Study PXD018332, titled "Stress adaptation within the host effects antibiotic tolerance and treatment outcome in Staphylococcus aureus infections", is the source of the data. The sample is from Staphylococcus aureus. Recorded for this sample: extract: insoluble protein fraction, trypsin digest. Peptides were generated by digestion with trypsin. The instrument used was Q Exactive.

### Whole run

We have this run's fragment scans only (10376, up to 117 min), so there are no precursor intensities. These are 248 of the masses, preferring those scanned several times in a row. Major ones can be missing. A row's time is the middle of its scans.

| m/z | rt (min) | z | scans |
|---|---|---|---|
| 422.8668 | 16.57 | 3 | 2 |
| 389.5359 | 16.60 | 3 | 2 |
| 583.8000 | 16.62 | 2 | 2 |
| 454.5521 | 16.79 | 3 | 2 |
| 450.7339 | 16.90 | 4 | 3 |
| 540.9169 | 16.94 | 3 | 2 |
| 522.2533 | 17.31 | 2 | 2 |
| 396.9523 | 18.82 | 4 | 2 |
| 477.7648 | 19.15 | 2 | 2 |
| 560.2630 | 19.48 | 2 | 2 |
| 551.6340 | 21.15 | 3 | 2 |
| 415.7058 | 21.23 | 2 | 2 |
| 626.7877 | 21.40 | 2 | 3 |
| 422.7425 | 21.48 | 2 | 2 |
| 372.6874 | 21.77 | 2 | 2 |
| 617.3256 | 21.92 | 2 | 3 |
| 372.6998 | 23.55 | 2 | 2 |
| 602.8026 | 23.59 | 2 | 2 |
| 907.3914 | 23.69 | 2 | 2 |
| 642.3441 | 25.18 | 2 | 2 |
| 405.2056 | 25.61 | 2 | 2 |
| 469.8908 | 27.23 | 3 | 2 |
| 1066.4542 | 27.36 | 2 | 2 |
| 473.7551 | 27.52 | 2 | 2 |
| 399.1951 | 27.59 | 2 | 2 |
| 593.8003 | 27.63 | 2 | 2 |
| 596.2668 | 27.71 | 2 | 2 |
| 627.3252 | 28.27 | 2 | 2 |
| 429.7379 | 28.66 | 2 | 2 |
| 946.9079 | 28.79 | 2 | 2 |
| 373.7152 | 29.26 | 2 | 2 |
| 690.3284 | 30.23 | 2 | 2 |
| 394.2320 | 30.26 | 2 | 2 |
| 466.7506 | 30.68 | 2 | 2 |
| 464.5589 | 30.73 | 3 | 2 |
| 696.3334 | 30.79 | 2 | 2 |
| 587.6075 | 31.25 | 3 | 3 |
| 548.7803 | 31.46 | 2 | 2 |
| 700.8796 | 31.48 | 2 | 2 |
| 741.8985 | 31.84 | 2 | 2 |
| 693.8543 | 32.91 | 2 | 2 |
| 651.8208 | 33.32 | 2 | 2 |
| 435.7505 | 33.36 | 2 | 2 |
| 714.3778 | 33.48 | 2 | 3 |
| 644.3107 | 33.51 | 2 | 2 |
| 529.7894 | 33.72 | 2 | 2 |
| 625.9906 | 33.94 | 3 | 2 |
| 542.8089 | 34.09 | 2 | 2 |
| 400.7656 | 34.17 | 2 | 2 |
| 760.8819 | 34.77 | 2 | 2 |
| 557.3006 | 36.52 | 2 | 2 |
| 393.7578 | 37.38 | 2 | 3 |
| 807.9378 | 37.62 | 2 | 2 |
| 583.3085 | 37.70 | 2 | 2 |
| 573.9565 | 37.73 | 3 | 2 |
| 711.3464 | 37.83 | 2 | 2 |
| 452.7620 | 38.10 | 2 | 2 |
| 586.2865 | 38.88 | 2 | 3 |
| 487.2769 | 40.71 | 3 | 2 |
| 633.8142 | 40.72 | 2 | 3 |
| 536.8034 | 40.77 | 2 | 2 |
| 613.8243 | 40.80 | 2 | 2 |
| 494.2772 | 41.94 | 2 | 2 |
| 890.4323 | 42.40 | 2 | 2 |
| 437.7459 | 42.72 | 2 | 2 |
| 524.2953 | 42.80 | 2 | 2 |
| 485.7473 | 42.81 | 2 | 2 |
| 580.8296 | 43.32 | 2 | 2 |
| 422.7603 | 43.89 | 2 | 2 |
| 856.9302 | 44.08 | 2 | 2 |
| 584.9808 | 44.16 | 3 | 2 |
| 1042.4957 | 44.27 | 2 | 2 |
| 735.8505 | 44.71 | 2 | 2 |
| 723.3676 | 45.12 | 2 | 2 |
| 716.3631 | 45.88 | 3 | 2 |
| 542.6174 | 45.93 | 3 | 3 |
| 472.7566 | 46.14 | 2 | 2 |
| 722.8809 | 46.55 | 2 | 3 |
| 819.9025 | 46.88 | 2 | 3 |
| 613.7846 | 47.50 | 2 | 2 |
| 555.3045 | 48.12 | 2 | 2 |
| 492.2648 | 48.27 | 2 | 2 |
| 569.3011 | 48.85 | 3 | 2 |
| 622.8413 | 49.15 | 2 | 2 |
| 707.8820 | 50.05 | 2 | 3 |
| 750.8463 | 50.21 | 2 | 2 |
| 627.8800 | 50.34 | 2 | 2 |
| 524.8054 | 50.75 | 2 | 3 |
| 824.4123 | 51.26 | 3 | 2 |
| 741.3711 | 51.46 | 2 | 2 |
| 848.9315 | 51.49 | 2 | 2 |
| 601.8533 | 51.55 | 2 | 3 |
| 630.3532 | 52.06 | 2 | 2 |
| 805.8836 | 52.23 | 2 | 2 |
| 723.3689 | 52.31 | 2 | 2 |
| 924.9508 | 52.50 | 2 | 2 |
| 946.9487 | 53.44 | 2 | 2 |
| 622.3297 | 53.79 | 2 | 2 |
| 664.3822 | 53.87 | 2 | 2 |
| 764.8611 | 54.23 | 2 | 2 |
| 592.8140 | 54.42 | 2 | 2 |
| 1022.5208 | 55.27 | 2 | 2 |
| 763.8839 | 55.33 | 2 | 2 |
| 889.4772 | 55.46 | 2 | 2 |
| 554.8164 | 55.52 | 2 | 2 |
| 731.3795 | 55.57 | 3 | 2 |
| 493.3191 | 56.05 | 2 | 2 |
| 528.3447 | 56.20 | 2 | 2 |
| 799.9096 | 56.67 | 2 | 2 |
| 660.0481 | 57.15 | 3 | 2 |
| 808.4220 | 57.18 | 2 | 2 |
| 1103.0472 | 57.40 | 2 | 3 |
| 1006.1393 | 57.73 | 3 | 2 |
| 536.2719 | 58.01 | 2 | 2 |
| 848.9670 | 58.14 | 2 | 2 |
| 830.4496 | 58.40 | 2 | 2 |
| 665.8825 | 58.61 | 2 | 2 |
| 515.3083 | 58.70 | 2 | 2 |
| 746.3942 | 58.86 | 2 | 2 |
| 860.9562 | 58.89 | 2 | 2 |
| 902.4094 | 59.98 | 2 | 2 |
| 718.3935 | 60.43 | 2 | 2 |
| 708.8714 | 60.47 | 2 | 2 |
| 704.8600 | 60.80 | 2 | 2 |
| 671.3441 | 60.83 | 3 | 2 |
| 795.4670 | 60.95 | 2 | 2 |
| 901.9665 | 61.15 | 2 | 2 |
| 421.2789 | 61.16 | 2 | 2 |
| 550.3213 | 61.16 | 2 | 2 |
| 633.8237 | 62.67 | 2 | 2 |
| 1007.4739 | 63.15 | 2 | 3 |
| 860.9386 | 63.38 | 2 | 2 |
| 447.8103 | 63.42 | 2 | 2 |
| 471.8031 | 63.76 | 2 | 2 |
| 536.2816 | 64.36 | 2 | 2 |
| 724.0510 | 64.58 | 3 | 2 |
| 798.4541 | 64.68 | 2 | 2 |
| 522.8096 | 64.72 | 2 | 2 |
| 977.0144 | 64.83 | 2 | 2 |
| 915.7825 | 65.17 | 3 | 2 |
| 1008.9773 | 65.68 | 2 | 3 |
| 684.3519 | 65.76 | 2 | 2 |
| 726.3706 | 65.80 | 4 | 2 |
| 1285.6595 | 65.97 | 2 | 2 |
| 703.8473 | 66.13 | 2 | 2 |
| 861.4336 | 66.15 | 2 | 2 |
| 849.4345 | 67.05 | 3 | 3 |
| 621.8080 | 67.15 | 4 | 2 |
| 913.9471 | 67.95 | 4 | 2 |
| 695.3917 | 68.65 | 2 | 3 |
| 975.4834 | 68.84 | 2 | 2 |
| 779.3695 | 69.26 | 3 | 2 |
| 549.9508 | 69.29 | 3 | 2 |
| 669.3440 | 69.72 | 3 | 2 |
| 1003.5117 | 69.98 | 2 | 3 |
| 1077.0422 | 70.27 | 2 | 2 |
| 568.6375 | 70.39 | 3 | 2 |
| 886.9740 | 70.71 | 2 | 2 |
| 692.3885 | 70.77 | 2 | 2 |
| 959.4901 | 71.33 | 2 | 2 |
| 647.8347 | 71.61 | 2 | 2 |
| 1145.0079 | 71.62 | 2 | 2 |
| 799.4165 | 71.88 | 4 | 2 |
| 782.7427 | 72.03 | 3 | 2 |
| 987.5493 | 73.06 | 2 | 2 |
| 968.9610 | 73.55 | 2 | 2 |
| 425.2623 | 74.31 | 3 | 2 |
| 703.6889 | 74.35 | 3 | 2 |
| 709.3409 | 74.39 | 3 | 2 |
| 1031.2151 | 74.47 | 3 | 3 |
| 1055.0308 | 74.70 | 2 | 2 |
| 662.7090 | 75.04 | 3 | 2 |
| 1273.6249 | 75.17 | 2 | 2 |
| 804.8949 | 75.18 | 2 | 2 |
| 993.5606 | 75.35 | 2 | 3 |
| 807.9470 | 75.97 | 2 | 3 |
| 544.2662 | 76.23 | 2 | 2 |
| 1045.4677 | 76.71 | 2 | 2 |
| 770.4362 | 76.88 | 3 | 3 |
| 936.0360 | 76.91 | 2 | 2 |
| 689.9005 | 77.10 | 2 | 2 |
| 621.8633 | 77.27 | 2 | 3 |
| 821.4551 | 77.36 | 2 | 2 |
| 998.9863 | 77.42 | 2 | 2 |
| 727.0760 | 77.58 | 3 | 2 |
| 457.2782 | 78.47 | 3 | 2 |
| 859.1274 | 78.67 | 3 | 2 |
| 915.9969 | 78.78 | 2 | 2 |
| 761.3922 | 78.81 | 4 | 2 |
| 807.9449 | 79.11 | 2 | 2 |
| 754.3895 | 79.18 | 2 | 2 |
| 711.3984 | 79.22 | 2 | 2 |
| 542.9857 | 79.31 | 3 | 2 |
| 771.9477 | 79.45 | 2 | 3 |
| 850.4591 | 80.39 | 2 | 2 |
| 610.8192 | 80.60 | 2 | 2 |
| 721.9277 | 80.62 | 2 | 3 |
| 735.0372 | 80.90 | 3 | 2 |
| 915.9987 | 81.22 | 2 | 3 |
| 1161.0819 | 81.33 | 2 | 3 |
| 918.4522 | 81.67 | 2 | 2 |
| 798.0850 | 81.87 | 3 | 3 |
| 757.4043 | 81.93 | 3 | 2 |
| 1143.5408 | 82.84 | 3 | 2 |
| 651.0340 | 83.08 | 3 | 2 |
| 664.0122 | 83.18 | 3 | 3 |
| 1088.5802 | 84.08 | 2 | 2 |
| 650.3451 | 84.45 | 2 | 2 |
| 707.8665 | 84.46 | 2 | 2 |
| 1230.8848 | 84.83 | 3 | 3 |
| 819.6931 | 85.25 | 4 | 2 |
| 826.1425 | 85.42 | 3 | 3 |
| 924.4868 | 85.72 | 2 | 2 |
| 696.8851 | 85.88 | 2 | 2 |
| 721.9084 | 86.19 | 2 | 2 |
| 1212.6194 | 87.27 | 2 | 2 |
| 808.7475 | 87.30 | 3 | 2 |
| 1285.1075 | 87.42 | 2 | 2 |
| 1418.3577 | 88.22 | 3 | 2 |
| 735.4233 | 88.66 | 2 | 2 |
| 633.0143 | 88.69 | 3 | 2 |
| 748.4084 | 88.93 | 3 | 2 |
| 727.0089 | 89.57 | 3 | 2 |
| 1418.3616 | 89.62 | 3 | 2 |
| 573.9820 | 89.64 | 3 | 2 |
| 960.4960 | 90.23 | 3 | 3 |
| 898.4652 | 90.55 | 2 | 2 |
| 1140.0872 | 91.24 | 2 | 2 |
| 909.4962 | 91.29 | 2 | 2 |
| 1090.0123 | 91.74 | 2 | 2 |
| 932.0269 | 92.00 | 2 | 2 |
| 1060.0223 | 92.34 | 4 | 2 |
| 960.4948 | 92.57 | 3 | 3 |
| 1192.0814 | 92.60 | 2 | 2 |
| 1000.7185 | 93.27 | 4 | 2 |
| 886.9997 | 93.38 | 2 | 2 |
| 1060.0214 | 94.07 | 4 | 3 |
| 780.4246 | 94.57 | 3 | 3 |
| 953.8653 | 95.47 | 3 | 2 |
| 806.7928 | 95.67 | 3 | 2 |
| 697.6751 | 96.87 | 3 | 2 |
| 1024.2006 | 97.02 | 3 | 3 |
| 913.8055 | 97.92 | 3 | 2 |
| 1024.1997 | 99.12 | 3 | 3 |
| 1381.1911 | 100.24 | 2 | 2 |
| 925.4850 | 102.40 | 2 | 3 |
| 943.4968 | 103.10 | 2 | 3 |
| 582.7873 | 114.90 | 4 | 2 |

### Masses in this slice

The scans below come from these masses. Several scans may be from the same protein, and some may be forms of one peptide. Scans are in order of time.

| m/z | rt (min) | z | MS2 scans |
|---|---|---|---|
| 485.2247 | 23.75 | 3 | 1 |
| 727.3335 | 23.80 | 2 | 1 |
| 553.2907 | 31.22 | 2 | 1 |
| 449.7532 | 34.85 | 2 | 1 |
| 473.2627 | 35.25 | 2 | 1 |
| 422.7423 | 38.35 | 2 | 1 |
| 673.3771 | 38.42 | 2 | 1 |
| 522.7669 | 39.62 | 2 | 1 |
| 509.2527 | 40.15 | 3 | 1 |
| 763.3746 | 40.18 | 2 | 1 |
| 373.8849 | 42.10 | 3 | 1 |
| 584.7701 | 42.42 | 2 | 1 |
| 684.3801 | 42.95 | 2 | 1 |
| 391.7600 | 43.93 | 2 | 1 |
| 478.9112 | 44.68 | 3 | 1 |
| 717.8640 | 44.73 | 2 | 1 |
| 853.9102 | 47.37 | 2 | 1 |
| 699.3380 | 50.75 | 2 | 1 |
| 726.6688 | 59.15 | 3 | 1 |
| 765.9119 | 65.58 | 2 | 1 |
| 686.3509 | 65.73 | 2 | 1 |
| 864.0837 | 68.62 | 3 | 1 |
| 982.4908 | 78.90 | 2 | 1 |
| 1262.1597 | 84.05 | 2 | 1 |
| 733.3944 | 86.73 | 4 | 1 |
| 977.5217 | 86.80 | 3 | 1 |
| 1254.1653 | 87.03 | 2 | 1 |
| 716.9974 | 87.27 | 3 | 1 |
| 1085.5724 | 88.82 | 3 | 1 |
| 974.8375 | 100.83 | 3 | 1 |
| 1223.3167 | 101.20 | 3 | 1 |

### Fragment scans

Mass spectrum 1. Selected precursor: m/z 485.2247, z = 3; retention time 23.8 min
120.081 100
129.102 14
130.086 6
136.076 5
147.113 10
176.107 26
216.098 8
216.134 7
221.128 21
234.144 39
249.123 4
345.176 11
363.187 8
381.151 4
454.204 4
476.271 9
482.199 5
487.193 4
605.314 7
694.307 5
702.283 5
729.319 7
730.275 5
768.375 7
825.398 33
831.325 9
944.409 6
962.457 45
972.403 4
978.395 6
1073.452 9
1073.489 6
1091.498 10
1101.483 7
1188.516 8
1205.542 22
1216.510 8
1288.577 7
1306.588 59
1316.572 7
Sequence: FTNEHGYEIESK (0.99)
Fragment ions: {"F immonium": 120.081, "y(1)-H2O": 129.102, "y(1)-NH3": 130.086, "Y immonium": 136.076, "y(1)": 147.113, "internal TN": 216.098, "y(2)-H2O": 216.134, "a(2)": 221.128, "y(2)": 234.144, "b(2)": 249.123, "y(3)-H2O": 345.176, "y(3)": 363.187, "internal NEH": 381.151, "y(4)": 476.271, "internal TNEH": 482.199, "internal EHGY": 487.193, "y(5)": 605.314, "y(6)": 768.375, "y(7)": 825.398, "y(8)": 962.457, "b(8)": 978.395, "y(9)-H2O": 1073.489, "y(10)-NH3": 1188.516, "y(10)": 1205.542, "y(11)-H2O": 1288.577, "y(11)": 1306.588}

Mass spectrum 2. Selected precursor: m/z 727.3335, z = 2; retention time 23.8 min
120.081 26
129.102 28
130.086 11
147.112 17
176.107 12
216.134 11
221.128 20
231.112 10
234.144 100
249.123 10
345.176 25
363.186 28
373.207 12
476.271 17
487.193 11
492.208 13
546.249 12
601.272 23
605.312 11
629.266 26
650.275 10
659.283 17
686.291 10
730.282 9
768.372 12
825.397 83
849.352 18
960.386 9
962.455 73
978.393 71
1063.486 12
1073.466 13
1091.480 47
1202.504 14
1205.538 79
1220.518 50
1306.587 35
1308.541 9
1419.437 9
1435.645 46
The same neutral mass as scan 1, in a different charge state and at about the same time. Shared peaks include scan 1's y(3), y(4), y(5), y(6), y(7), y(8), y(10) and y(11).
Sequence: FTNEHGYEIESK (0.99)
Fragment ions: {"F immonium": 120.081, "y(1)-H2O": 129.102, "y(1)-NH3": 130.086, "y(1)": 147.112, "y(2)-H2O": 216.134, "a(2)": 221.128, "b(2)-H2O": 231.112, "y(2)": 234.144, "b(2)": 249.123, "y(3)-H2O": 345.176, "y(3)": 363.186, "y(4)": 476.271, "internal EHGY": 487.193, "b(4)": 492.208, "a(5)": 601.272, "y(5)": 605.312, "b(5)": 629.266, "b(6)": 686.291, "y(6)": 768.372, "y(7)": 825.397, "b(7)": 849.352, "b(8)-H2O": 960.386, "y(8)": 962.455, "b(8)": 978.393, "a(9)": 1063.486, "b(9)-H2O": 1073.466, "b(9)": 1091.480, "b(10)-H2O": 1202.504, "y(10)": 1205.538, "b(10)": 1220.518, "y(11)": 1306.587}

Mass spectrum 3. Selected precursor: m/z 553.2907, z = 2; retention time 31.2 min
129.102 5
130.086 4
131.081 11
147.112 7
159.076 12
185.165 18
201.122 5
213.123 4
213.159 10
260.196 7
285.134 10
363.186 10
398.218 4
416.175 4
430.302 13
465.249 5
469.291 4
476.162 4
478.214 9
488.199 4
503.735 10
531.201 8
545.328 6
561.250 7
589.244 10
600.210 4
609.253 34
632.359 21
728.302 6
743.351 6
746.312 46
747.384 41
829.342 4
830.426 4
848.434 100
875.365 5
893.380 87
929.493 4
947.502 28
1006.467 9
Sequence: SAVTDSDGIIK (0.99)
Fragment ions: {"y(1)-H2O": 129.102, "y(1)-NH3": 130.086, "a(2)": 131.081, "y(1)": 147.112, "b(2)": 159.076, "internal VT": 201.122, "y(2)": 260.196, "y(4)": 430.302, "y(9)-H2O^2+": 465.249, "y(5)": 545.328, "b(6)": 561.250, "y(6)": 632.359, "y(7)": 747.384, "y(8)-H2O": 830.426, "y(8)": 848.434, "y(9)-H2O": 929.493, "y(9)": 947.502}

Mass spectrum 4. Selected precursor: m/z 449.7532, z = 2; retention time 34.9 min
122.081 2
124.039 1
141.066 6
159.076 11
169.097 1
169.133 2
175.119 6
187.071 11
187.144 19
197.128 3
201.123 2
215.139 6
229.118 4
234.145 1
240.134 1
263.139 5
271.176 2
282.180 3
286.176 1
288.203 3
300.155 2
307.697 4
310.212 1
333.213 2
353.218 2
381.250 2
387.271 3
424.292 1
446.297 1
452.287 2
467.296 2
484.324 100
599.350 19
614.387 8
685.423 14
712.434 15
Sequence: GEIDPVIR (0.99)
Fragment ions: {"a(2)": 159.076, "internal PV-CO": 169.133, "y(1)": 175.119, "b(2)": 187.071, "internal PV": 197.128, "internal ID-CO": 201.123, "internal ID": 229.118, "y(2)-NH3": 271.176, "y(2)": 288.203, "b(3)": 300.155, "internal PVI": 310.212, "y(3)": 387.271, "y(4)-NH3": 467.296, "y(4)": 484.324, "y(5)": 599.350, "y(6)": 712.434}

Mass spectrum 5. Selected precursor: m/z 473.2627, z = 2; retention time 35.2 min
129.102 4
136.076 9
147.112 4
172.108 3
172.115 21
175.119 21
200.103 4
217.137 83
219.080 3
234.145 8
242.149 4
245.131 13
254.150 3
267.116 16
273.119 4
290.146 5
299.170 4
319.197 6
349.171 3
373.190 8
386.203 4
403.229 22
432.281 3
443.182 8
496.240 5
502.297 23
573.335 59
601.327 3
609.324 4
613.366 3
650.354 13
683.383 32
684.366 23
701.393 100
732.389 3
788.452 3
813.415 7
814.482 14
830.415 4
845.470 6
Sequence: MIQAVIDR (0.99)
Fragment ions: {"internal QA-CO": 172.108, "y(1)": 175.119, "internal QA": 200.103, "a(2)": 217.137, "internal IQ": 242.149, "b(2)": 245.131, "y(2)-NH3": 273.119, "y(2)": 290.146, "internal QAV": 299.170, "b(3)": 373.190, "y(3)-NH3": 386.203, "y(3)": 403.229, "y(4)": 502.297, "y(5)": 573.335, "y(6)-H2O": 683.383, "y(6)-NH3": 684.366, "y(6)": 701.393, "y(7)": 814.482}

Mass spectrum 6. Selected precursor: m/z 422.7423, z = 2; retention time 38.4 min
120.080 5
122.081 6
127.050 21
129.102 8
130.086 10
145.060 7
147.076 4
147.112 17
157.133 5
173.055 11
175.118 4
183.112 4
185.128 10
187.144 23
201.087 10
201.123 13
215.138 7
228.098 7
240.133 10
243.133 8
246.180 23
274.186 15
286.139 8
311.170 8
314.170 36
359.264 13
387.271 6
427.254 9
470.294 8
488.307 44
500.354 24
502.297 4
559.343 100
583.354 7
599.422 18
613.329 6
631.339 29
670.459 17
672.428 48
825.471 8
Sequence: GDLAEIVK (0.99)
Fragment ions: {"y(1)-H2O": 129.102, "y(1)-NH3": 130.086, "a(2)": 145.060, "y(1)": 147.112, "internal LA-CO": 157.133, "b(2)": 173.055, "internal LA": 185.128, "internal AE": 201.087, "internal EI-CO": 215.138, "internal EI": 243.133, "y(2)": 246.180, "b(3)": 286.139, "internal LAE": 314.170, "y(3)": 359.264, "internal LAEI": 427.254, "y(4)-H2O": 470.294, "y(4)": 488.307, "y(5)": 559.343, "y(6)": 672.428}

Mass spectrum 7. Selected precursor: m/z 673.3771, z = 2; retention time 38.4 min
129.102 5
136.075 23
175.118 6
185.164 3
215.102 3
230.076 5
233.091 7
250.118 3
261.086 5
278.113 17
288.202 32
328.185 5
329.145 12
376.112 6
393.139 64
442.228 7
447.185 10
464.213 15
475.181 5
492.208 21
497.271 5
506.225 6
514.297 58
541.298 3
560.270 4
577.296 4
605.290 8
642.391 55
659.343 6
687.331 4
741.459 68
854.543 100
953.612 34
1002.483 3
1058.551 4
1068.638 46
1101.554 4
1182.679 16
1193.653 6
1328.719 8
Sequence: YNDVLVKPEIR (0.99)
Fragment ions: {"Y immonium": 136.075, "y(1)": 175.118, "internal DV": 215.102, "internal ND": 230.076, "a(2)": 250.118, "b(2)-NH3": 261.086, "b(2)": 278.113, "y(2)": 288.202, "internal DVL": 328.185, "internal NDV": 329.145, "b(3)-NH3": 376.112, "b(3)": 393.139, "internal NDVL": 442.228, "a(4)": 464.213, "b(4)-NH3": 475.181, "b(4)": 492.208, "y(4)-NH3": 497.271, "y(4)": 514.297, "a(5)": 577.296, "b(5)": 605.290, "y(5)": 642.391, "b(6)-NH3": 687.331, "y(6)": 741.459, "y(7)": 854.543, "y(8)": 953.612, "b(9)": 1058.551, "y(9)": 1068.638, "y(10)": 1182.679}

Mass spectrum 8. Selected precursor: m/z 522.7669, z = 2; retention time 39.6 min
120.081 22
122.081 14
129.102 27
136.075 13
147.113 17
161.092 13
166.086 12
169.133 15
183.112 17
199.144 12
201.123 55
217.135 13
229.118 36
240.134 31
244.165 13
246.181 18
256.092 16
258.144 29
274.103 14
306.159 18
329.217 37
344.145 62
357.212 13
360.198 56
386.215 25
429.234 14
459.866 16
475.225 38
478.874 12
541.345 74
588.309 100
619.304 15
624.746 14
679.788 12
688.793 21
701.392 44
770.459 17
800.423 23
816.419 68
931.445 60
Sequence: LDDILDQGR (0.90)
Fragment ions: {"a(2)": 201.123, "b(2)": 229.118, "b(3)": 344.145, "y(3)": 360.198, "y(4)": 475.225, "y(5)": 588.309, "y(6)": 701.392, "y(7)": 816.419, "y(8)": 931.445}

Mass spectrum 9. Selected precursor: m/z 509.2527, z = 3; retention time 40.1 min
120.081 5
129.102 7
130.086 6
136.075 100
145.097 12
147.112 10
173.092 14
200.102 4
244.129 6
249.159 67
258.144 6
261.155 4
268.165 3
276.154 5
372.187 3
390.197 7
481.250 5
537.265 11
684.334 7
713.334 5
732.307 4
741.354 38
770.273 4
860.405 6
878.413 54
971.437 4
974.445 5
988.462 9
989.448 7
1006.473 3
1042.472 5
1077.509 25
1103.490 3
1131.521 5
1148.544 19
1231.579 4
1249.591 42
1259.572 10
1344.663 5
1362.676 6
Sequence: YLTAAQHGFFNEK (0.99)
Fragment ions: {"F immonium": 120.081, "y(1)-H2O": 129.102, "y(1)-NH3": 130.086, "Y immonium": 136.075, "internal TA-CO": 145.097, "y(1)": 147.112, "internal TA": 173.092, "internal AQ": 200.102, "internal TAA": 244.129, "a(2)": 249.159, "y(2)-H2O": 258.144, "y(2)": 276.154, "y(3)-H2O": 372.187, "y(3)": 390.197, "y(4)": 537.265, "y(5)": 684.334, "y(6)": 741.354, "y(7)-H2O": 860.405, "y(7)": 878.413, "y(8)-H2O": 988.462, "y(8)-NH3": 989.448, "y(8)": 1006.473, "y(9)": 1077.509, "y(10)-NH3": 1131.521, "y(10)": 1148.544, "y(11)-H2O": 1231.579, "y(11)": 1249.591, "y(12)-H2O": 1344.663, "y(12)": 1362.676}

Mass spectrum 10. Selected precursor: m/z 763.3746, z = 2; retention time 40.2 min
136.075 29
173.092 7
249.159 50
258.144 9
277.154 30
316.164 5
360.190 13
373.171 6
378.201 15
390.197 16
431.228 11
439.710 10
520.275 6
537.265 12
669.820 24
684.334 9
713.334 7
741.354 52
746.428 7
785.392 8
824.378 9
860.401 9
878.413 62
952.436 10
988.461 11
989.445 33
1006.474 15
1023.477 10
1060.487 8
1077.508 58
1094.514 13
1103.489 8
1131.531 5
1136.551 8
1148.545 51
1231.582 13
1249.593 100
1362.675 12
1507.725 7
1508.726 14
Same neutral mass as scan 9, at another charge and at about the same time. Recurring here: scan 9's y(5), y(6), y(7), y(8), y(9), y(10), y(11) and y(12).
Sequence: YLTAAQHGFFNEK (0.99)
Fragment ions: {"Y immonium": 136.075, "internal TA": 173.092, "a(2)": 249.159, "y(2)-H2O": 258.144, "b(2)": 277.154, "b(3)-H2O": 360.190, "y(3)-NH3": 373.171, "b(3)": 378.201, "y(3)": 390.197, "b(4)-H2O": 431.228, "y(7)^2+": 439.710, "b(5)": 520.275, "y(4)": 537.265, "y(5)": 684.334, "y(6)": 741.354, "b(7)": 785.392, "y(7)-H2O": 860.401, "y(7)": 878.413, "y(8)-H2O": 988.461, "y(8)-NH3": 989.445, "y(8)": 1006.474, "y(9)-NH3": 1060.487, "y(9)": 1077.508, "b(10)": 1136.551, "y(10)": 1148.545, "y(11)-H2O": 1231.582, "y(11)": 1249.593, "y(12)": 1362.675}

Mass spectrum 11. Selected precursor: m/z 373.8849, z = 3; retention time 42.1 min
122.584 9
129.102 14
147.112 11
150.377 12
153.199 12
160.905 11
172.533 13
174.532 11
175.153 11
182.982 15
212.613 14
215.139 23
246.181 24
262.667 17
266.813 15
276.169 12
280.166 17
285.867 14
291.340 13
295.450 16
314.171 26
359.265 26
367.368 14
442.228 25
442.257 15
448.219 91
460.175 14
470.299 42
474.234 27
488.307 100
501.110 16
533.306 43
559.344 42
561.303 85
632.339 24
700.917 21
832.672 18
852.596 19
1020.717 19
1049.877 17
Relative to scan 6, the neutral mass is about 275.16 Da heavier. Shared peaks include scan 6's y(1), y(2), y(3), y(4) and y(5). Shifted by that mass: scan 6's b(2) to 448.219 (b(4) here), b(3) to 561.303 (b(5) here).
Sequence: FKGDLAEIVK (0.99)
Fragment ions: {"y(1)-H2O": 129.102, "y(1)": 147.112, "y(2)": 246.181, "b(2)": 276.169, "internal LAE": 314.171, "y(3)": 359.265, "b(4)": 448.219, "y(4)-H2O": 470.299, "y(4)": 488.307, "a(5)": 533.306, "y(5)": 559.344, "b(5)": 561.303, "b(6)": 632.339}

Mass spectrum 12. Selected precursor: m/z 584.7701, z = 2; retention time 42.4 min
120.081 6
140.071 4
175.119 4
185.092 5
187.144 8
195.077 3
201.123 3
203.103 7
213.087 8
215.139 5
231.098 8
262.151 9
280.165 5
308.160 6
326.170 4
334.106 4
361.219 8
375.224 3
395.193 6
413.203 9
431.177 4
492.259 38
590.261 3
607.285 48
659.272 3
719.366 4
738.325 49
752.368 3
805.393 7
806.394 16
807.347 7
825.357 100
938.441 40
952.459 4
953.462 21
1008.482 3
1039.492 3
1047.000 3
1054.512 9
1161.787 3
Sequence: ETLSMDMVSR (0.99)
Fragment ions: {"y(1)": 175.119, "internal TL-CO": 187.144, "internal LS": 201.123, "a(2)": 203.103, "b(2)-H2O": 213.087, "internal TL": 215.139, "b(2)": 231.098, "y(2)": 262.151, "b(3)-H2O": 326.170, "internal SMD": 334.106, "y(3)": 361.219, "b(4)-H2O": 413.203, "y(4)": 492.259, "y(5)-NH3": 590.261, "y(5)": 607.285, "b(6)-H2O": 659.272, "y(6)": 738.325, "y(7)-H2O": 807.347, "y(7)": 825.357, "y(8)": 938.441, "y(9)": 1039.492}

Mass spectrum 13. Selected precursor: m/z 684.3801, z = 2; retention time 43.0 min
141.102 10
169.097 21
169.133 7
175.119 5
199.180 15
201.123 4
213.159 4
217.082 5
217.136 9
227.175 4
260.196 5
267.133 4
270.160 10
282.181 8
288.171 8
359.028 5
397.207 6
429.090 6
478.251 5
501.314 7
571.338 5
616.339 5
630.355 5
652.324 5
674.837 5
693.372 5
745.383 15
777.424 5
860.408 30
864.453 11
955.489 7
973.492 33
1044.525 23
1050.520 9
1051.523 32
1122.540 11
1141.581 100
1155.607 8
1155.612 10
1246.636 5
Sequence: IIPAIDENNQLK (0.99)
Fragment ions: {"internal PA-CO": 141.102, "internal PA": 169.097, "a(2)": 199.180, "b(2)": 227.175, "y(2)": 260.196, "internal IPA": 282.181, "internal PAID": 397.207, "y(5)": 616.339, "y(6)": 745.383, "y(7)": 860.408, "y(8)-H2O": 955.489, "y(8)": 973.492, "y(9)": 1044.525, "y(10)": 1141.581}

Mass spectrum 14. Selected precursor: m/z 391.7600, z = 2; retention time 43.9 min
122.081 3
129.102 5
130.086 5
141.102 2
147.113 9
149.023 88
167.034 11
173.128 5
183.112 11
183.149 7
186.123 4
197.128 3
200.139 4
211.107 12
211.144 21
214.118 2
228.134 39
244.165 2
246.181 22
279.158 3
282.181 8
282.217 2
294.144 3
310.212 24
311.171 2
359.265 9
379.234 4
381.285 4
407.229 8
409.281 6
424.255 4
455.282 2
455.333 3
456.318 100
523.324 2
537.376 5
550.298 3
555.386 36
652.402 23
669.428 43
Sequence: LNVPLVK (0.99)
Fragment ions: {"y(1)-H2O": 129.102, "y(1)-NH3": 130.086, "y(1)": 147.113, "internal PL-CO": 183.149, "internal NV-CO": 186.123, "internal VP": 197.128, "a(2)": 200.139, "b(2)-NH3": 211.107, "internal PL": 211.144, "internal NV": 214.118, "b(2)": 228.134, "y(2)": 246.181, "internal VPL": 310.212, "internal NVP": 311.171, "y(3)": 359.265, "b(4)-NH3": 407.229, "internal VPLV": 409.281, "b(4)": 424.255, "y(4)": 456.318, "y(5)": 555.386, "y(6)-NH3": 652.402, "y(6)": 669.428}

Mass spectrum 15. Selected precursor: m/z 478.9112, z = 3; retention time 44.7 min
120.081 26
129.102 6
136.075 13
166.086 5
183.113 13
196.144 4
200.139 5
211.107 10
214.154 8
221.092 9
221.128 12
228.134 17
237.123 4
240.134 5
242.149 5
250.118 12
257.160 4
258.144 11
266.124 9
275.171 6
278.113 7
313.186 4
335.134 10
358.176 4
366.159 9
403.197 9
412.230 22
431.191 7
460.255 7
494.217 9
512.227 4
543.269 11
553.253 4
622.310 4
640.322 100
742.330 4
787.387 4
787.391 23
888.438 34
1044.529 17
Sequence: LNYGVTFPMHQK (0.99)
Fragment ions: {"F immonium": 120.081, "y(1)-H2O": 129.102, "Y immonium": 136.075, "a(2)": 200.139, "b(2)-NH3": 211.107, "internal YG": 221.092, "b(2)": 228.134, "internal NY-CO": 250.118, "y(2)-H2O": 257.160, "y(2)-NH3": 258.144, "internal HQ": 266.124, "y(2)": 275.171, "internal NY": 278.113, "internal NYG": 335.134, "internal PMH": 366.159, "y(3)": 412.230, "b(4)-NH3": 431.191, "internal PMHQ": 494.217, "y(4)": 543.269, "y(5)": 640.322, "y(6)": 787.391, "y(7)": 888.438, "y(9)": 1044.529}

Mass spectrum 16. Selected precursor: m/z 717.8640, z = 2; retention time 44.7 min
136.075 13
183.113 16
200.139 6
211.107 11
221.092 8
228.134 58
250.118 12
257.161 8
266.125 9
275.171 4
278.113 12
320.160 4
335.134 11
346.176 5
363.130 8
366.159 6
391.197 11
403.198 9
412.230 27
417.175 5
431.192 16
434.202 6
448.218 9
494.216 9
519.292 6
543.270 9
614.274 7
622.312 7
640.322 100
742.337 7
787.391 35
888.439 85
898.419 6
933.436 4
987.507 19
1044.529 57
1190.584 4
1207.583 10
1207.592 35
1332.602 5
The same neutral mass as scan 15, in a different charge state and at about the same time. Recurring here: that scan's b(2), y(2), y(3), y(4), y(5), y(6), y(7) and y(9).
Sequence: LNYGVTFPMHQK (0.99)
Fragment ions: {"Y immonium": 136.075, "a(2)": 200.139, "b(2)-NH3": 211.107, "internal YG": 221.092, "b(2)": 228.134, "internal NY-CO": 250.118, "y(2)-H2O": 257.161, "internal HQ": 266.125, "y(2)": 275.171, "internal NY": 278.113, "internal YGV": 320.160, "internal NYG": 335.134, "internal TFP": 346.176, "internal PMH": 366.159, "b(3)": 391.197, "y(3)": 412.230, "b(4)-NH3": 431.192, "internal NYGV": 434.202, "b(4)": 448.218, "internal PMHQ": 494.216, "y(4)": 543.270, "y(5)": 640.322, "y(6)": 787.391, "y(7)": 888.439, "y(8)": 987.507, "y(9)": 1044.529, "y(10)": 1207.592}

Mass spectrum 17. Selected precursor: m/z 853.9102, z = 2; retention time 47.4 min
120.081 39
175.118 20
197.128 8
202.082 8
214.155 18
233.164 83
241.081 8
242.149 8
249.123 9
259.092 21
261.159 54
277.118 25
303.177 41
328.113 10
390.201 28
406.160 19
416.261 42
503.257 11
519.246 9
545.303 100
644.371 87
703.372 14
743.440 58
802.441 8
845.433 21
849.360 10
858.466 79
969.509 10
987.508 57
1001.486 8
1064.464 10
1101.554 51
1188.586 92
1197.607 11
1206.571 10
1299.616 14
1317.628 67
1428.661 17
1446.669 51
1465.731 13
Sequence: LFEESNEDVVEIQR (0.90)
Fragment ions: {"F immonium": 120.081, "y(1)": 175.118, "internal SN": 202.082, "internal IQ-CO": 214.155, "a(2)": 233.164, "internal EE-H2O": 241.081, "internal IQ": 242.149, "internal FE-CO": 249.123, "internal EE": 259.092, "b(2)": 261.159, "internal FE": 277.118, "y(2)": 303.177, "b(3)": 390.201, "internal FEE": 406.160, "y(3)": 416.261, "b(4)": 519.246, "y(4)": 545.303, "y(5)": 644.371, "y(6)": 743.440, "b(7)": 849.360, "y(7)": 858.466, "y(8)": 987.508, "y(9)": 1101.554, "y(10)": 1188.586, "y(11)-H2O": 1299.616, "y(11)": 1317.628, "y(12)-H2O": 1428.661, "y(12)": 1446.669}

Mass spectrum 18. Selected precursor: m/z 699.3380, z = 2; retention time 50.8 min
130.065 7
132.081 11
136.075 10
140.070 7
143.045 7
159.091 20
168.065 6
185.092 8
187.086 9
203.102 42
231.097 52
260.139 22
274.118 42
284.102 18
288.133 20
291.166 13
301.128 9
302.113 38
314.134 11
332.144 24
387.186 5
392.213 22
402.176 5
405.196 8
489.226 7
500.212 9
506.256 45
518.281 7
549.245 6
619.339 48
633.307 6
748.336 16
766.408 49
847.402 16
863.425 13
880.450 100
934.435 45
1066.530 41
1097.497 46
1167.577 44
Sequence: TETWNFINTGSK (0.99)
Fragment ions: {"W immonium": 159.091, "a(2)": 203.102, "b(2)": 231.097, "internal TW-CO": 260.139, "internal TW": 288.133, "y(3)": 291.166, "internal WN": 301.128, "b(3)-H2O": 314.134, "b(3)": 332.144, "y(4)": 392.213, "internal TWN": 402.176, "y(5)-NH3": 489.226, "b(4)-H2O": 500.212, "y(5)": 506.256, "internal TWNF": 549.245, "y(6)": 619.339, "y(7)": 766.408, "y(8)-NH3": 863.425, "y(8)": 880.450, "y(9)": 1066.530, "y(10)": 1167.577}
Probable co-eluting peptide: DWYSVDDIEEK/2 at m/z 699.81, with b(2) 302.113, y(3) 405.196, y(4) 518.281, y(5) 633.307, y(6) 748.336, y(7) 847.402, y(8) 934.435, y(9) 1097.497

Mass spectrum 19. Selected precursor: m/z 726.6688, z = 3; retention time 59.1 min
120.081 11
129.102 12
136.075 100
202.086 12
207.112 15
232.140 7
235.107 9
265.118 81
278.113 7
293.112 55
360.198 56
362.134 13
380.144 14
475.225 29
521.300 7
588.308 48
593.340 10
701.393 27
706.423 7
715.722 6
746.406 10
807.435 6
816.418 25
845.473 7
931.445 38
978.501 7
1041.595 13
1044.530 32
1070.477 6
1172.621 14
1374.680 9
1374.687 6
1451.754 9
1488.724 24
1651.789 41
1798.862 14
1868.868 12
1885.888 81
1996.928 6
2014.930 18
Compared with scan 8, the neutral mass is about 1133.47 Da heavier. Recurring here: scan 8's y(3), y(4), y(5), y(6), y(7) and y(8).
Sequence: YESFYNSDKLDDILDQGR (0.99)
Fragment ions: {"F immonium": 120.081, "Y immonium": 136.075, "internal SF-CO": 207.112, "y(2)": 232.140, "internal SF": 235.107, "a(2)": 265.118, "internal YN": 278.113, "b(2)": 293.112, "y(3)": 360.198, "b(3)-H2O": 362.134, "b(3)": 380.144, "y(4)": 475.225, "y(5)": 588.308, "y(6)": 701.393, "y(7)": 816.418, "y(8)": 931.445, "y(9)": 1044.530, "y(10)": 1172.621, "y(12)": 1374.687, "y(13)": 1488.724, "y(14)": 1651.789, "y(15)": 1798.862, "y(16)-NH3": 1868.868, "y(16)": 1885.888, "y(17)-H2O": 1996.928, "y(17)": 2014.930}

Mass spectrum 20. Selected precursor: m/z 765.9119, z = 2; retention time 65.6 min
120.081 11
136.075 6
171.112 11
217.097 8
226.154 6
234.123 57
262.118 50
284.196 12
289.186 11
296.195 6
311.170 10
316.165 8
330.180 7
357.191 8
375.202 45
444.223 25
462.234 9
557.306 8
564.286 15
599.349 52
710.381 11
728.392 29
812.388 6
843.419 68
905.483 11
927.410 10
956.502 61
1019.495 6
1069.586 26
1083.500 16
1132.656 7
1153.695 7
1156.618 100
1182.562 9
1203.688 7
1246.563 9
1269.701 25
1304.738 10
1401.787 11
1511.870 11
Sequence: NFISLLDEPNVAAK (0.99)
Fragment ions: {"F immonium": 120.081, "internal VA": 171.112, "a(2)": 234.123, "b(2)": 262.118, "y(3)": 289.186, "internal PNV": 311.170, "b(3)-H2O": 357.191, "b(3)": 375.202, "b(4)-H2O": 444.223, "b(4)": 462.234, "b(5)-H2O": 557.306, "y(6)": 599.349, "y(7)-H2O": 710.381, "y(7)": 728.392, "y(8)": 843.419, "y(9)": 956.502, "y(10)": 1069.586, "y(11)": 1156.618, "y(12)": 1269.701}

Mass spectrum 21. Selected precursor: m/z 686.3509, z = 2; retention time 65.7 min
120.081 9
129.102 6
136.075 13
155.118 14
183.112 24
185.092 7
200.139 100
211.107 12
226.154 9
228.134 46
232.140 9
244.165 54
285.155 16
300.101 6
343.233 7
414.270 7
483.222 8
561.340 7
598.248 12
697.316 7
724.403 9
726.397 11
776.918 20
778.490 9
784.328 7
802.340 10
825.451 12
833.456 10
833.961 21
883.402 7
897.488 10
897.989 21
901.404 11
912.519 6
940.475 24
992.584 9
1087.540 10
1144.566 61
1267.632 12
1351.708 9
Sequence: NLGFDTYFAVPK (0.99)
Fragment ions: {"F immonium": 120.081, "y(1)-H2O": 129.102, "Y immonium": 136.075, "a(2)": 200.139, "b(2)-NH3": 211.107, "y(2)-H2O": 226.154, "b(2)": 228.134, "y(2)": 244.165, "b(3)": 285.155, "y(3)": 343.233, "y(4)": 414.270, "internal TYFA": 483.222, "y(5)": 561.340, "y(6)": 724.403, "y(7)": 825.451, "y(8)": 940.475, "y(9)": 1087.540, "y(10)": 1144.566}

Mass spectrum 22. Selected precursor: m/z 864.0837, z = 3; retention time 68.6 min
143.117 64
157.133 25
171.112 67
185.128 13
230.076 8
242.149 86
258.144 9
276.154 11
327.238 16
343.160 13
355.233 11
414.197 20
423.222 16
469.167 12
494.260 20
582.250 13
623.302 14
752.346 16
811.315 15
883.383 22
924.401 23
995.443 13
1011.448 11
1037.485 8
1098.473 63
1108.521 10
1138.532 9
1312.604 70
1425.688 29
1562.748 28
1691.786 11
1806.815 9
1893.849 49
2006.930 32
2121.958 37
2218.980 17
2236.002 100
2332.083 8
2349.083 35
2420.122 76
Sequence: AVAINDISDEHITISQMEEAFEK (0.99)
Fragment ions: {"a(2)": 143.117, "internal AI-CO": 157.133, "b(2)": 171.112, "internal AI": 185.128, "internal ND": 230.076, "b(3)": 242.149, "y(2)-H2O": 258.144, "y(2)": 276.154, "a(4)": 327.238, "internal IND": 343.160, "b(4)": 355.233, "internal AIND": 414.197, "y(3)": 423.222, "internal SDEH": 469.167, "y(4)": 494.260, "y(5)": 623.302, "y(6)": 752.346, "y(7)": 883.383, "y(8)": 1011.448, "y(9)": 1098.473, "y(11)": 1312.604, "y(12)": 1425.688, "y(13)": 1562.748, "y(14)": 1691.786, "y(15)": 1806.815, "y(16)": 1893.849, "y(17)": 2006.930, "y(18)": 2121.958, "y(19)-NH3": 2218.980, "y(19)": 2236.002, "y(20)": 2349.083, "y(21)": 2420.122}

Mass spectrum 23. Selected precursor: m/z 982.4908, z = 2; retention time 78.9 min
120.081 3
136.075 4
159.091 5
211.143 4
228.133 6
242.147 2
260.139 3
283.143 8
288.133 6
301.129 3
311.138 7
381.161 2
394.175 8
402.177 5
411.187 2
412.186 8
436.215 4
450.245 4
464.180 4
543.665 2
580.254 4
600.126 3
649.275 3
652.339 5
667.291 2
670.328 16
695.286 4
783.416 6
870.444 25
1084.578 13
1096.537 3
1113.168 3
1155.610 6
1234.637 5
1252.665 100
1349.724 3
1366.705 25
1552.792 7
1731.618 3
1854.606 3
Sequence: FYTWNPATLSIGYFQR (0.99)
Fragment ions: {"F immonium": 120.081, "Y immonium": 136.075, "W immonium": 159.091, "internal TW-CO": 260.139, "a(2)": 283.143, "internal TW": 288.133, "internal WN": 301.129, "b(2)": 311.138, "b(3)-H2O": 394.175, "internal TWN": 402.177, "b(3)": 412.186, "y(3)": 450.245, "b(4)-H2O": 580.254, "y(5)": 670.328, "b(5)-NH3": 695.286, "y(6)": 783.416, "y(7)": 870.444, "y(9)": 1084.578, "y(10)": 1155.610, "y(11)": 1252.665, "y(12)": 1366.705, "y(13)": 1552.792}

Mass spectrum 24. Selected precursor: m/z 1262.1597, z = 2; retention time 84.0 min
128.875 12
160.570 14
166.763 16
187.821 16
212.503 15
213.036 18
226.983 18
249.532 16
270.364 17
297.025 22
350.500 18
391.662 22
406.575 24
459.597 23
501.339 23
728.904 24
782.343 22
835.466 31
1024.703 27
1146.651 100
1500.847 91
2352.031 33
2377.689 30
Sequence: M(ox)ETLFSGIQPSGIPTIGNYIGALK (0.60); else none of these (0.40)
Fragment ions: {"y(5)": 501.339, "b(7)": 782.343, "y(8)": 835.466, "y(11)": 1146.651, "y(15)": 1500.847}

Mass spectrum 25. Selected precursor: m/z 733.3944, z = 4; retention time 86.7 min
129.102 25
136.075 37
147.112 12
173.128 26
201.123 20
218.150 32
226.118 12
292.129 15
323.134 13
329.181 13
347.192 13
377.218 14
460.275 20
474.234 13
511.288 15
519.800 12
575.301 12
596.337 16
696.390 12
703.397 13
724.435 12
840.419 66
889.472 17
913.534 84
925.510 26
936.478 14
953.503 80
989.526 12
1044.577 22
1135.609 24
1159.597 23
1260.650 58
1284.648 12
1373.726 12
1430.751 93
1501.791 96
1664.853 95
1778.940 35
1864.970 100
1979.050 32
Sequence: DNKPGITNLISIYAGLTDMPIKDIEAK (0.99)
Fragment ions: {"y(1)-H2O": 129.102, "Y immonium": 136.075, "y(1)": 147.112, "y(2)-NH3": 201.123, "y(2)": 218.150, "internal YAG": 292.129, "y(3)-H2O": 329.181, "y(3)": 347.192, "y(4)": 460.275, "y(5)": 575.301, "internal PGITNL": 596.337, "internal PIKDIE": 696.390, "y(6)": 703.397, "b(8)": 840.419, "y(16)^2+": 889.472, "y(8)": 913.534, "a(9)": 925.510, "b(9)-NH3": 936.478, "b(9)": 953.503, "y(18)^2+": 989.526, "y(9)": 1044.577, "b(11)-H2O": 1135.609, "y(10)": 1159.597, "y(11)": 1260.650, "y(12)": 1373.726, "y(13)": 1430.751, "y(14)": 1501.791, "y(15)": 1664.853, "y(17)": 1864.970}

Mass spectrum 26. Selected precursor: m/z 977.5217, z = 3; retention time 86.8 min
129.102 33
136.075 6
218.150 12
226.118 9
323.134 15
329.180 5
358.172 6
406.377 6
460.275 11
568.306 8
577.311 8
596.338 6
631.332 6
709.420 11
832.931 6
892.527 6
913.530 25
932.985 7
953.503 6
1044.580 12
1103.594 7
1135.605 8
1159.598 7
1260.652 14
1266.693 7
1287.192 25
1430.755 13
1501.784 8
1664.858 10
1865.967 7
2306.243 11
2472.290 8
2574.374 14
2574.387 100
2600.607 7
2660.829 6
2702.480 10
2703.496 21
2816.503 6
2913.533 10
The same neutral mass as scan 25, at another charge and at about the same time. Shared peaks include that scan's y(4), y(8), y(9), y(10), y(11), y(13), y(14) and y(15).
Sequence: DNKPGITNLISIYAGLTDMPIKDIEAK (0.99)
Fragment ions: {"y(1)-H2O": 129.102, "Y immonium": 136.075, "y(2)": 218.150, "y(3)-H2O": 329.180, "b(3)": 358.172, "y(4)": 460.275, "b(11)-H2O^2+": 568.306, "b(11)^2+": 577.311, "internal PGITNL": 596.338, "y(15)^2+": 832.931, "y(8)": 913.530, "y(17)^2+": 932.985, "b(9)": 953.503, "y(9)": 1044.580, "b(11)-H2O": 1135.605, "y(10)": 1159.598, "y(11)": 1260.652, "b(12)": 1266.693, "y(24)^2+": 1287.192, "y(13)": 1430.755, "y(14)": 1501.784, "y(15)": 1664.858, "y(21)": 2306.243}

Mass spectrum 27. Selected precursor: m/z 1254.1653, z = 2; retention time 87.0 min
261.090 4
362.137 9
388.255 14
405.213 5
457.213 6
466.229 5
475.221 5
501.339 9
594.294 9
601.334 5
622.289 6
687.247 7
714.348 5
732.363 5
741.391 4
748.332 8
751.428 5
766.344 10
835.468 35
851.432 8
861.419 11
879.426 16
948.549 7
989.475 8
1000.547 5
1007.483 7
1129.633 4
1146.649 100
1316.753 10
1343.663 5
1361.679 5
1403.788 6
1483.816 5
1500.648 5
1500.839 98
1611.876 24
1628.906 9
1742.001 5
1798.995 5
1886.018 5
Sequence: METLFSGIQPSGIPTIGNYIGALK (0.99)
Fragment ions: {"b(2)": 261.090, "b(3)": 362.137, "y(4)": 388.255, "internal LFSG": 405.213, "b(4)-H2O": 457.213, "b(4)": 475.221, "y(5)": 501.339, "a(5)": 594.294, "b(5)": 622.289, "b(7)-H2O": 748.332, "b(7)": 766.344, "y(8)": 835.468, "a(8)": 851.432, "b(8)-H2O": 861.419, "b(8)": 879.426, "y(9)": 948.549, "b(9)-H2O": 989.475, "b(9)": 1007.483, "y(11)-NH3": 1129.633, "y(11)": 1146.649, "y(13)": 1316.753, "b(13)-H2O": 1343.663, "b(13)": 1361.679, "y(14)": 1403.788, "y(15)-NH3": 1483.816, "y(15)": 1500.839, "y(16)-NH3": 1611.876, "y(16)": 1628.906, "y(18)": 1798.995}

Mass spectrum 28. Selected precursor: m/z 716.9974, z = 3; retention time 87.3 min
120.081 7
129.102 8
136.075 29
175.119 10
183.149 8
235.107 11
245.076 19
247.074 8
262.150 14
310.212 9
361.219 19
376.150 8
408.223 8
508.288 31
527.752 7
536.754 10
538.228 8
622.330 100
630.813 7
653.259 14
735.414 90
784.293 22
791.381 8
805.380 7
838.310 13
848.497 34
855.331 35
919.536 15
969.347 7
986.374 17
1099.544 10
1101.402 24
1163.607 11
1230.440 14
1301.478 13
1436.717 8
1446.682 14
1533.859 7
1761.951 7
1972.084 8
Sequence: DPYYNMAMDEALLNFVSR (0.98)
Fragment ions: {"F immonium": 120.081, "Y immonium": 136.075, "y(1)": 175.119, "internal DE": 245.076, "internal MD": 247.074, "y(2)": 262.150, "y(3)": 361.219, "b(3)": 376.150, "y(4)": 508.288, "internal PYYN": 538.228, "y(5)": 622.330, "b(5)": 653.259, "y(6)": 735.414, "b(6)": 784.293, "b(7)-NH3": 838.310, "y(7)": 848.497, "b(7)": 855.331, "y(8)": 919.536, "b(8)-NH3": 969.347, "b(8)": 986.374, "b(9)": 1101.402, "y(10)": 1163.607, "b(10)": 1230.440, "b(11)": 1301.478}

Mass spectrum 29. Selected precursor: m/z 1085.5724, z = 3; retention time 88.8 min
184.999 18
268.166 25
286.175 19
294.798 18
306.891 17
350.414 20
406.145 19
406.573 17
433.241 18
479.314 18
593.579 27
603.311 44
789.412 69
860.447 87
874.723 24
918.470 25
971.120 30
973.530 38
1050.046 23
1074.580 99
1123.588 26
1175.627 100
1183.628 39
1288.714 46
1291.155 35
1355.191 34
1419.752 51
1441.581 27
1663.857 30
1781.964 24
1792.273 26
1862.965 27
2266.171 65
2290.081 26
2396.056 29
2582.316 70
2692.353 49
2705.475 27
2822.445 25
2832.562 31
Sequence: ATLFIQSEVPAHVQAGWMLTTIASVGELER (0.90)
Fragment ions: {"b(3)-H2O": 268.166, "b(3)": 286.175, "b(4)": 433.241, "y(5)": 603.311, "y(7)": 789.412, "y(8)": 860.447, "b(17)^2+": 918.470, "y(9)": 973.530, "y(10)": 1074.580, "y(11)": 1175.627, "y(12)": 1288.714, "y(24)^2+": 1291.155, "b(26)^2+": 1355.191, "y(13)": 1419.752, "y(21)": 2266.171, "b(26)-NH3": 2692.353, "y(26)": 2822.445}

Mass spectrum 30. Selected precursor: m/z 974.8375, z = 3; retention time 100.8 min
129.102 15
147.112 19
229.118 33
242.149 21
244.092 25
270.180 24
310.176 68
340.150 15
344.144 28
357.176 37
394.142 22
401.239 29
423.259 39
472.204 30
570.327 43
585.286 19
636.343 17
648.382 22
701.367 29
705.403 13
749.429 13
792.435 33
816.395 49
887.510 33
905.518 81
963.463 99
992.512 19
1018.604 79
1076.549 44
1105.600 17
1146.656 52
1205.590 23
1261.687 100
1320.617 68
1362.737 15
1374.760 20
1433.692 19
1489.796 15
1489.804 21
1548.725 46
Sequence: GVILQHGSILQDIDIDELFDMFIYK (0.99)
Fragment ions: {"a(2)": 129.102, "y(1)": 147.112, "internal DI": 229.118, "internal LQ": 242.149, "internal QD": 244.092, "b(3)": 270.180, "y(2)": 310.176, "internal DID": 344.144, "internal LQD": 357.176, "internal FDM": 394.142, "y(3)": 423.259, "internal QDID": 472.204, "y(4)": 570.327, "b(6)": 648.382, "y(5)": 701.367, "b(7)": 705.403, "b(8)": 792.435, "y(6)": 816.395, "b(9)-H2O": 887.510, "b(9)": 905.518, "y(7)": 963.463, "b(10)": 1018.604, "y(8)": 1076.549, "b(11)": 1146.656, "y(9)": 1205.590, "b(12)": 1261.687, "y(10)": 1320.617, "b(13)": 1374.760, "y(11)": 1433.692, "b(14)": 1489.804, "y(12)": 1548.725}

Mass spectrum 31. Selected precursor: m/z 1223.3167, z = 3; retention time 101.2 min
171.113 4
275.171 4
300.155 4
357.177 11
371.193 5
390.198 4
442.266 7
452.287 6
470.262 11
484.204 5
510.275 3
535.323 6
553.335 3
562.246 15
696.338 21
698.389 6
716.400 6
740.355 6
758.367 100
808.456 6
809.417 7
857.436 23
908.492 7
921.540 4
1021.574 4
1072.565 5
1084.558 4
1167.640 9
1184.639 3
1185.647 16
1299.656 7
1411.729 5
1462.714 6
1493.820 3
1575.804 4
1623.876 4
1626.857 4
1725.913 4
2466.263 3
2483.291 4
Sequence: AVEGIPAGLLTYPPLMAADIVLYNTNIVPVGDDQK (0.99)
Fragment ions: {"b(2)": 171.113, "y(2)": 275.171, "b(3)": 300.155, "b(4)": 357.177, "internal AADI": 371.193, "y(3)": 390.198, "a(5)": 442.266, "internal PAGLL": 452.287, "b(5)": 470.262, "internal PVGDD": 484.204, "internal PPLMA": 510.275, "internal PAGLLT": 553.335, "y(5)": 562.246, "y(7)-H2O": 740.355, "y(7)": 758.367, "b(9)": 808.456, "y(8)": 857.436, "b(10)": 921.540, "y(10)": 1084.558, "b(12)-H2O": 1167.640, "b(12)": 1185.647, "y(12)": 1299.656, "y(13)": 1462.714, "y(14)": 1575.804, "b(16)": 1623.876}

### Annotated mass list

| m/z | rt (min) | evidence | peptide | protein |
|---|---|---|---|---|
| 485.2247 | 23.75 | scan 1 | FTNEHGYEIESK | ctsR |
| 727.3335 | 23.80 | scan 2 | FTNEHGYEIESK | ctsR |
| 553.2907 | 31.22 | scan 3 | SAVTDSDGIIK | trpS |
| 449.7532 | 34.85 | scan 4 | GEIDPVIR | lipM |
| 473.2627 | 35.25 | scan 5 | MIQAVIDR | ctsR |
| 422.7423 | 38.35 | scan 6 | GDLAEIVK | trpS |
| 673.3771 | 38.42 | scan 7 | YNDVLVKPEIR | trpS |
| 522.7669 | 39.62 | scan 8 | LDDILDQGR | trpS |
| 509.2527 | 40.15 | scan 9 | YLTAAQHGFFNEK | bsaA |
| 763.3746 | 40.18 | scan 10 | YLTAAQHGFFNEK | bsaA |
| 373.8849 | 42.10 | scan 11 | FKGDLAEIVK | trpS |
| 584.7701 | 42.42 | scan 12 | ETLSMDMVSR | ctsR |
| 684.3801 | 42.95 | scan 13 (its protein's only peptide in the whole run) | IIPAIDENNQLK | tilS (rests on one peptide) |
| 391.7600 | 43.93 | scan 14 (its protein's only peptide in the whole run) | LNVPLVK | ansA (rests on one peptide) |
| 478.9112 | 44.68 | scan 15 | LNYGVTFPMHQK | bsaA |
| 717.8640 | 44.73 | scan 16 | LNYGVTFPMHQK | bsaA |
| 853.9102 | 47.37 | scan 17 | LFEESNEDVVEIQR | ctsR |
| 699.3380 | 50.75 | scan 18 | TETWNFINTGSK | lipM |
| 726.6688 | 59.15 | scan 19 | YESFYNSDKLDDILDQGR | trpS |
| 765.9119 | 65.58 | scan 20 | NFISLLDEPNVAAK | trpS |
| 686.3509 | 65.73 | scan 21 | NLGFDTYFAVPK | lipM |
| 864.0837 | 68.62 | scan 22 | AVAINDISDEHITISQMEEAFEK | lipM |
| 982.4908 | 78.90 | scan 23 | FYTWNPATLSIGYFQR | lipM |
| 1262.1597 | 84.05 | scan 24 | M(ox)ETLFSGIQPSGIPTIGNYIGALK (uncertain) | trpS, if the peptide is right |
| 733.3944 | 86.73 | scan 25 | DNKPGITNLISIYAGLTDMPIKDIEAK | trpS |
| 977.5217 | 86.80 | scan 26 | DNKPGITNLISIYAGLTDMPIKDIEAK | trpS |
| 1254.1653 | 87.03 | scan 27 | METLFSGIQPSGIPTIGNYIGALK | trpS |
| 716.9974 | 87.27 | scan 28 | DPYYNMAMDEALLNFVSR | lipM |
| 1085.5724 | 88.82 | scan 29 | ATLFIQSEVPAHVQAGWMLTTIASVGELER | trpS |
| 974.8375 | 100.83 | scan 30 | GVILQHGSILQDIDIDELFDMFIYK | lipM |
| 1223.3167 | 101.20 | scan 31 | AVEGIPAGLLTYPPLMAADIVLYNTNIVPVGDDQK | trpS |

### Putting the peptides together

- Scans 1, 2, 5, 12 and 17: 4 peptides of Transcriptional regulator CtsR (ctsR, Q99W81). These scans cover residues 15-28, 50-61 and 118-135 of its 153 residues.
- Scans 3, 6, 7, 8, 11, 19, 20, 25, 26, 27, 29 and 31: 11 peptides of Tryptophan--tRNA ligase (trpS, P67592). These scans cover residues 1-24, 75-104, 115-149, 166-176, 203-216, 220-230, 234-260, 269-278 and 288-305 of its 329 residues. Scan 24 may belong here too.
- Scans 4, 18, 21, 22, 23, 28 and 30: 7 peptides of Octanoyltransferase LipM (lipM, A0AA40JML4). These scans cover residues 2-55, 122-133, 175-199 and 215-237 of its 276 residues.
- Scans 9, 10, 15 and 16: 2 peptides of Glutathione peroxidase homolog BsaA (bsaA, P64290). These scans cover residues 84-95 and 109-121 of its 158 residues.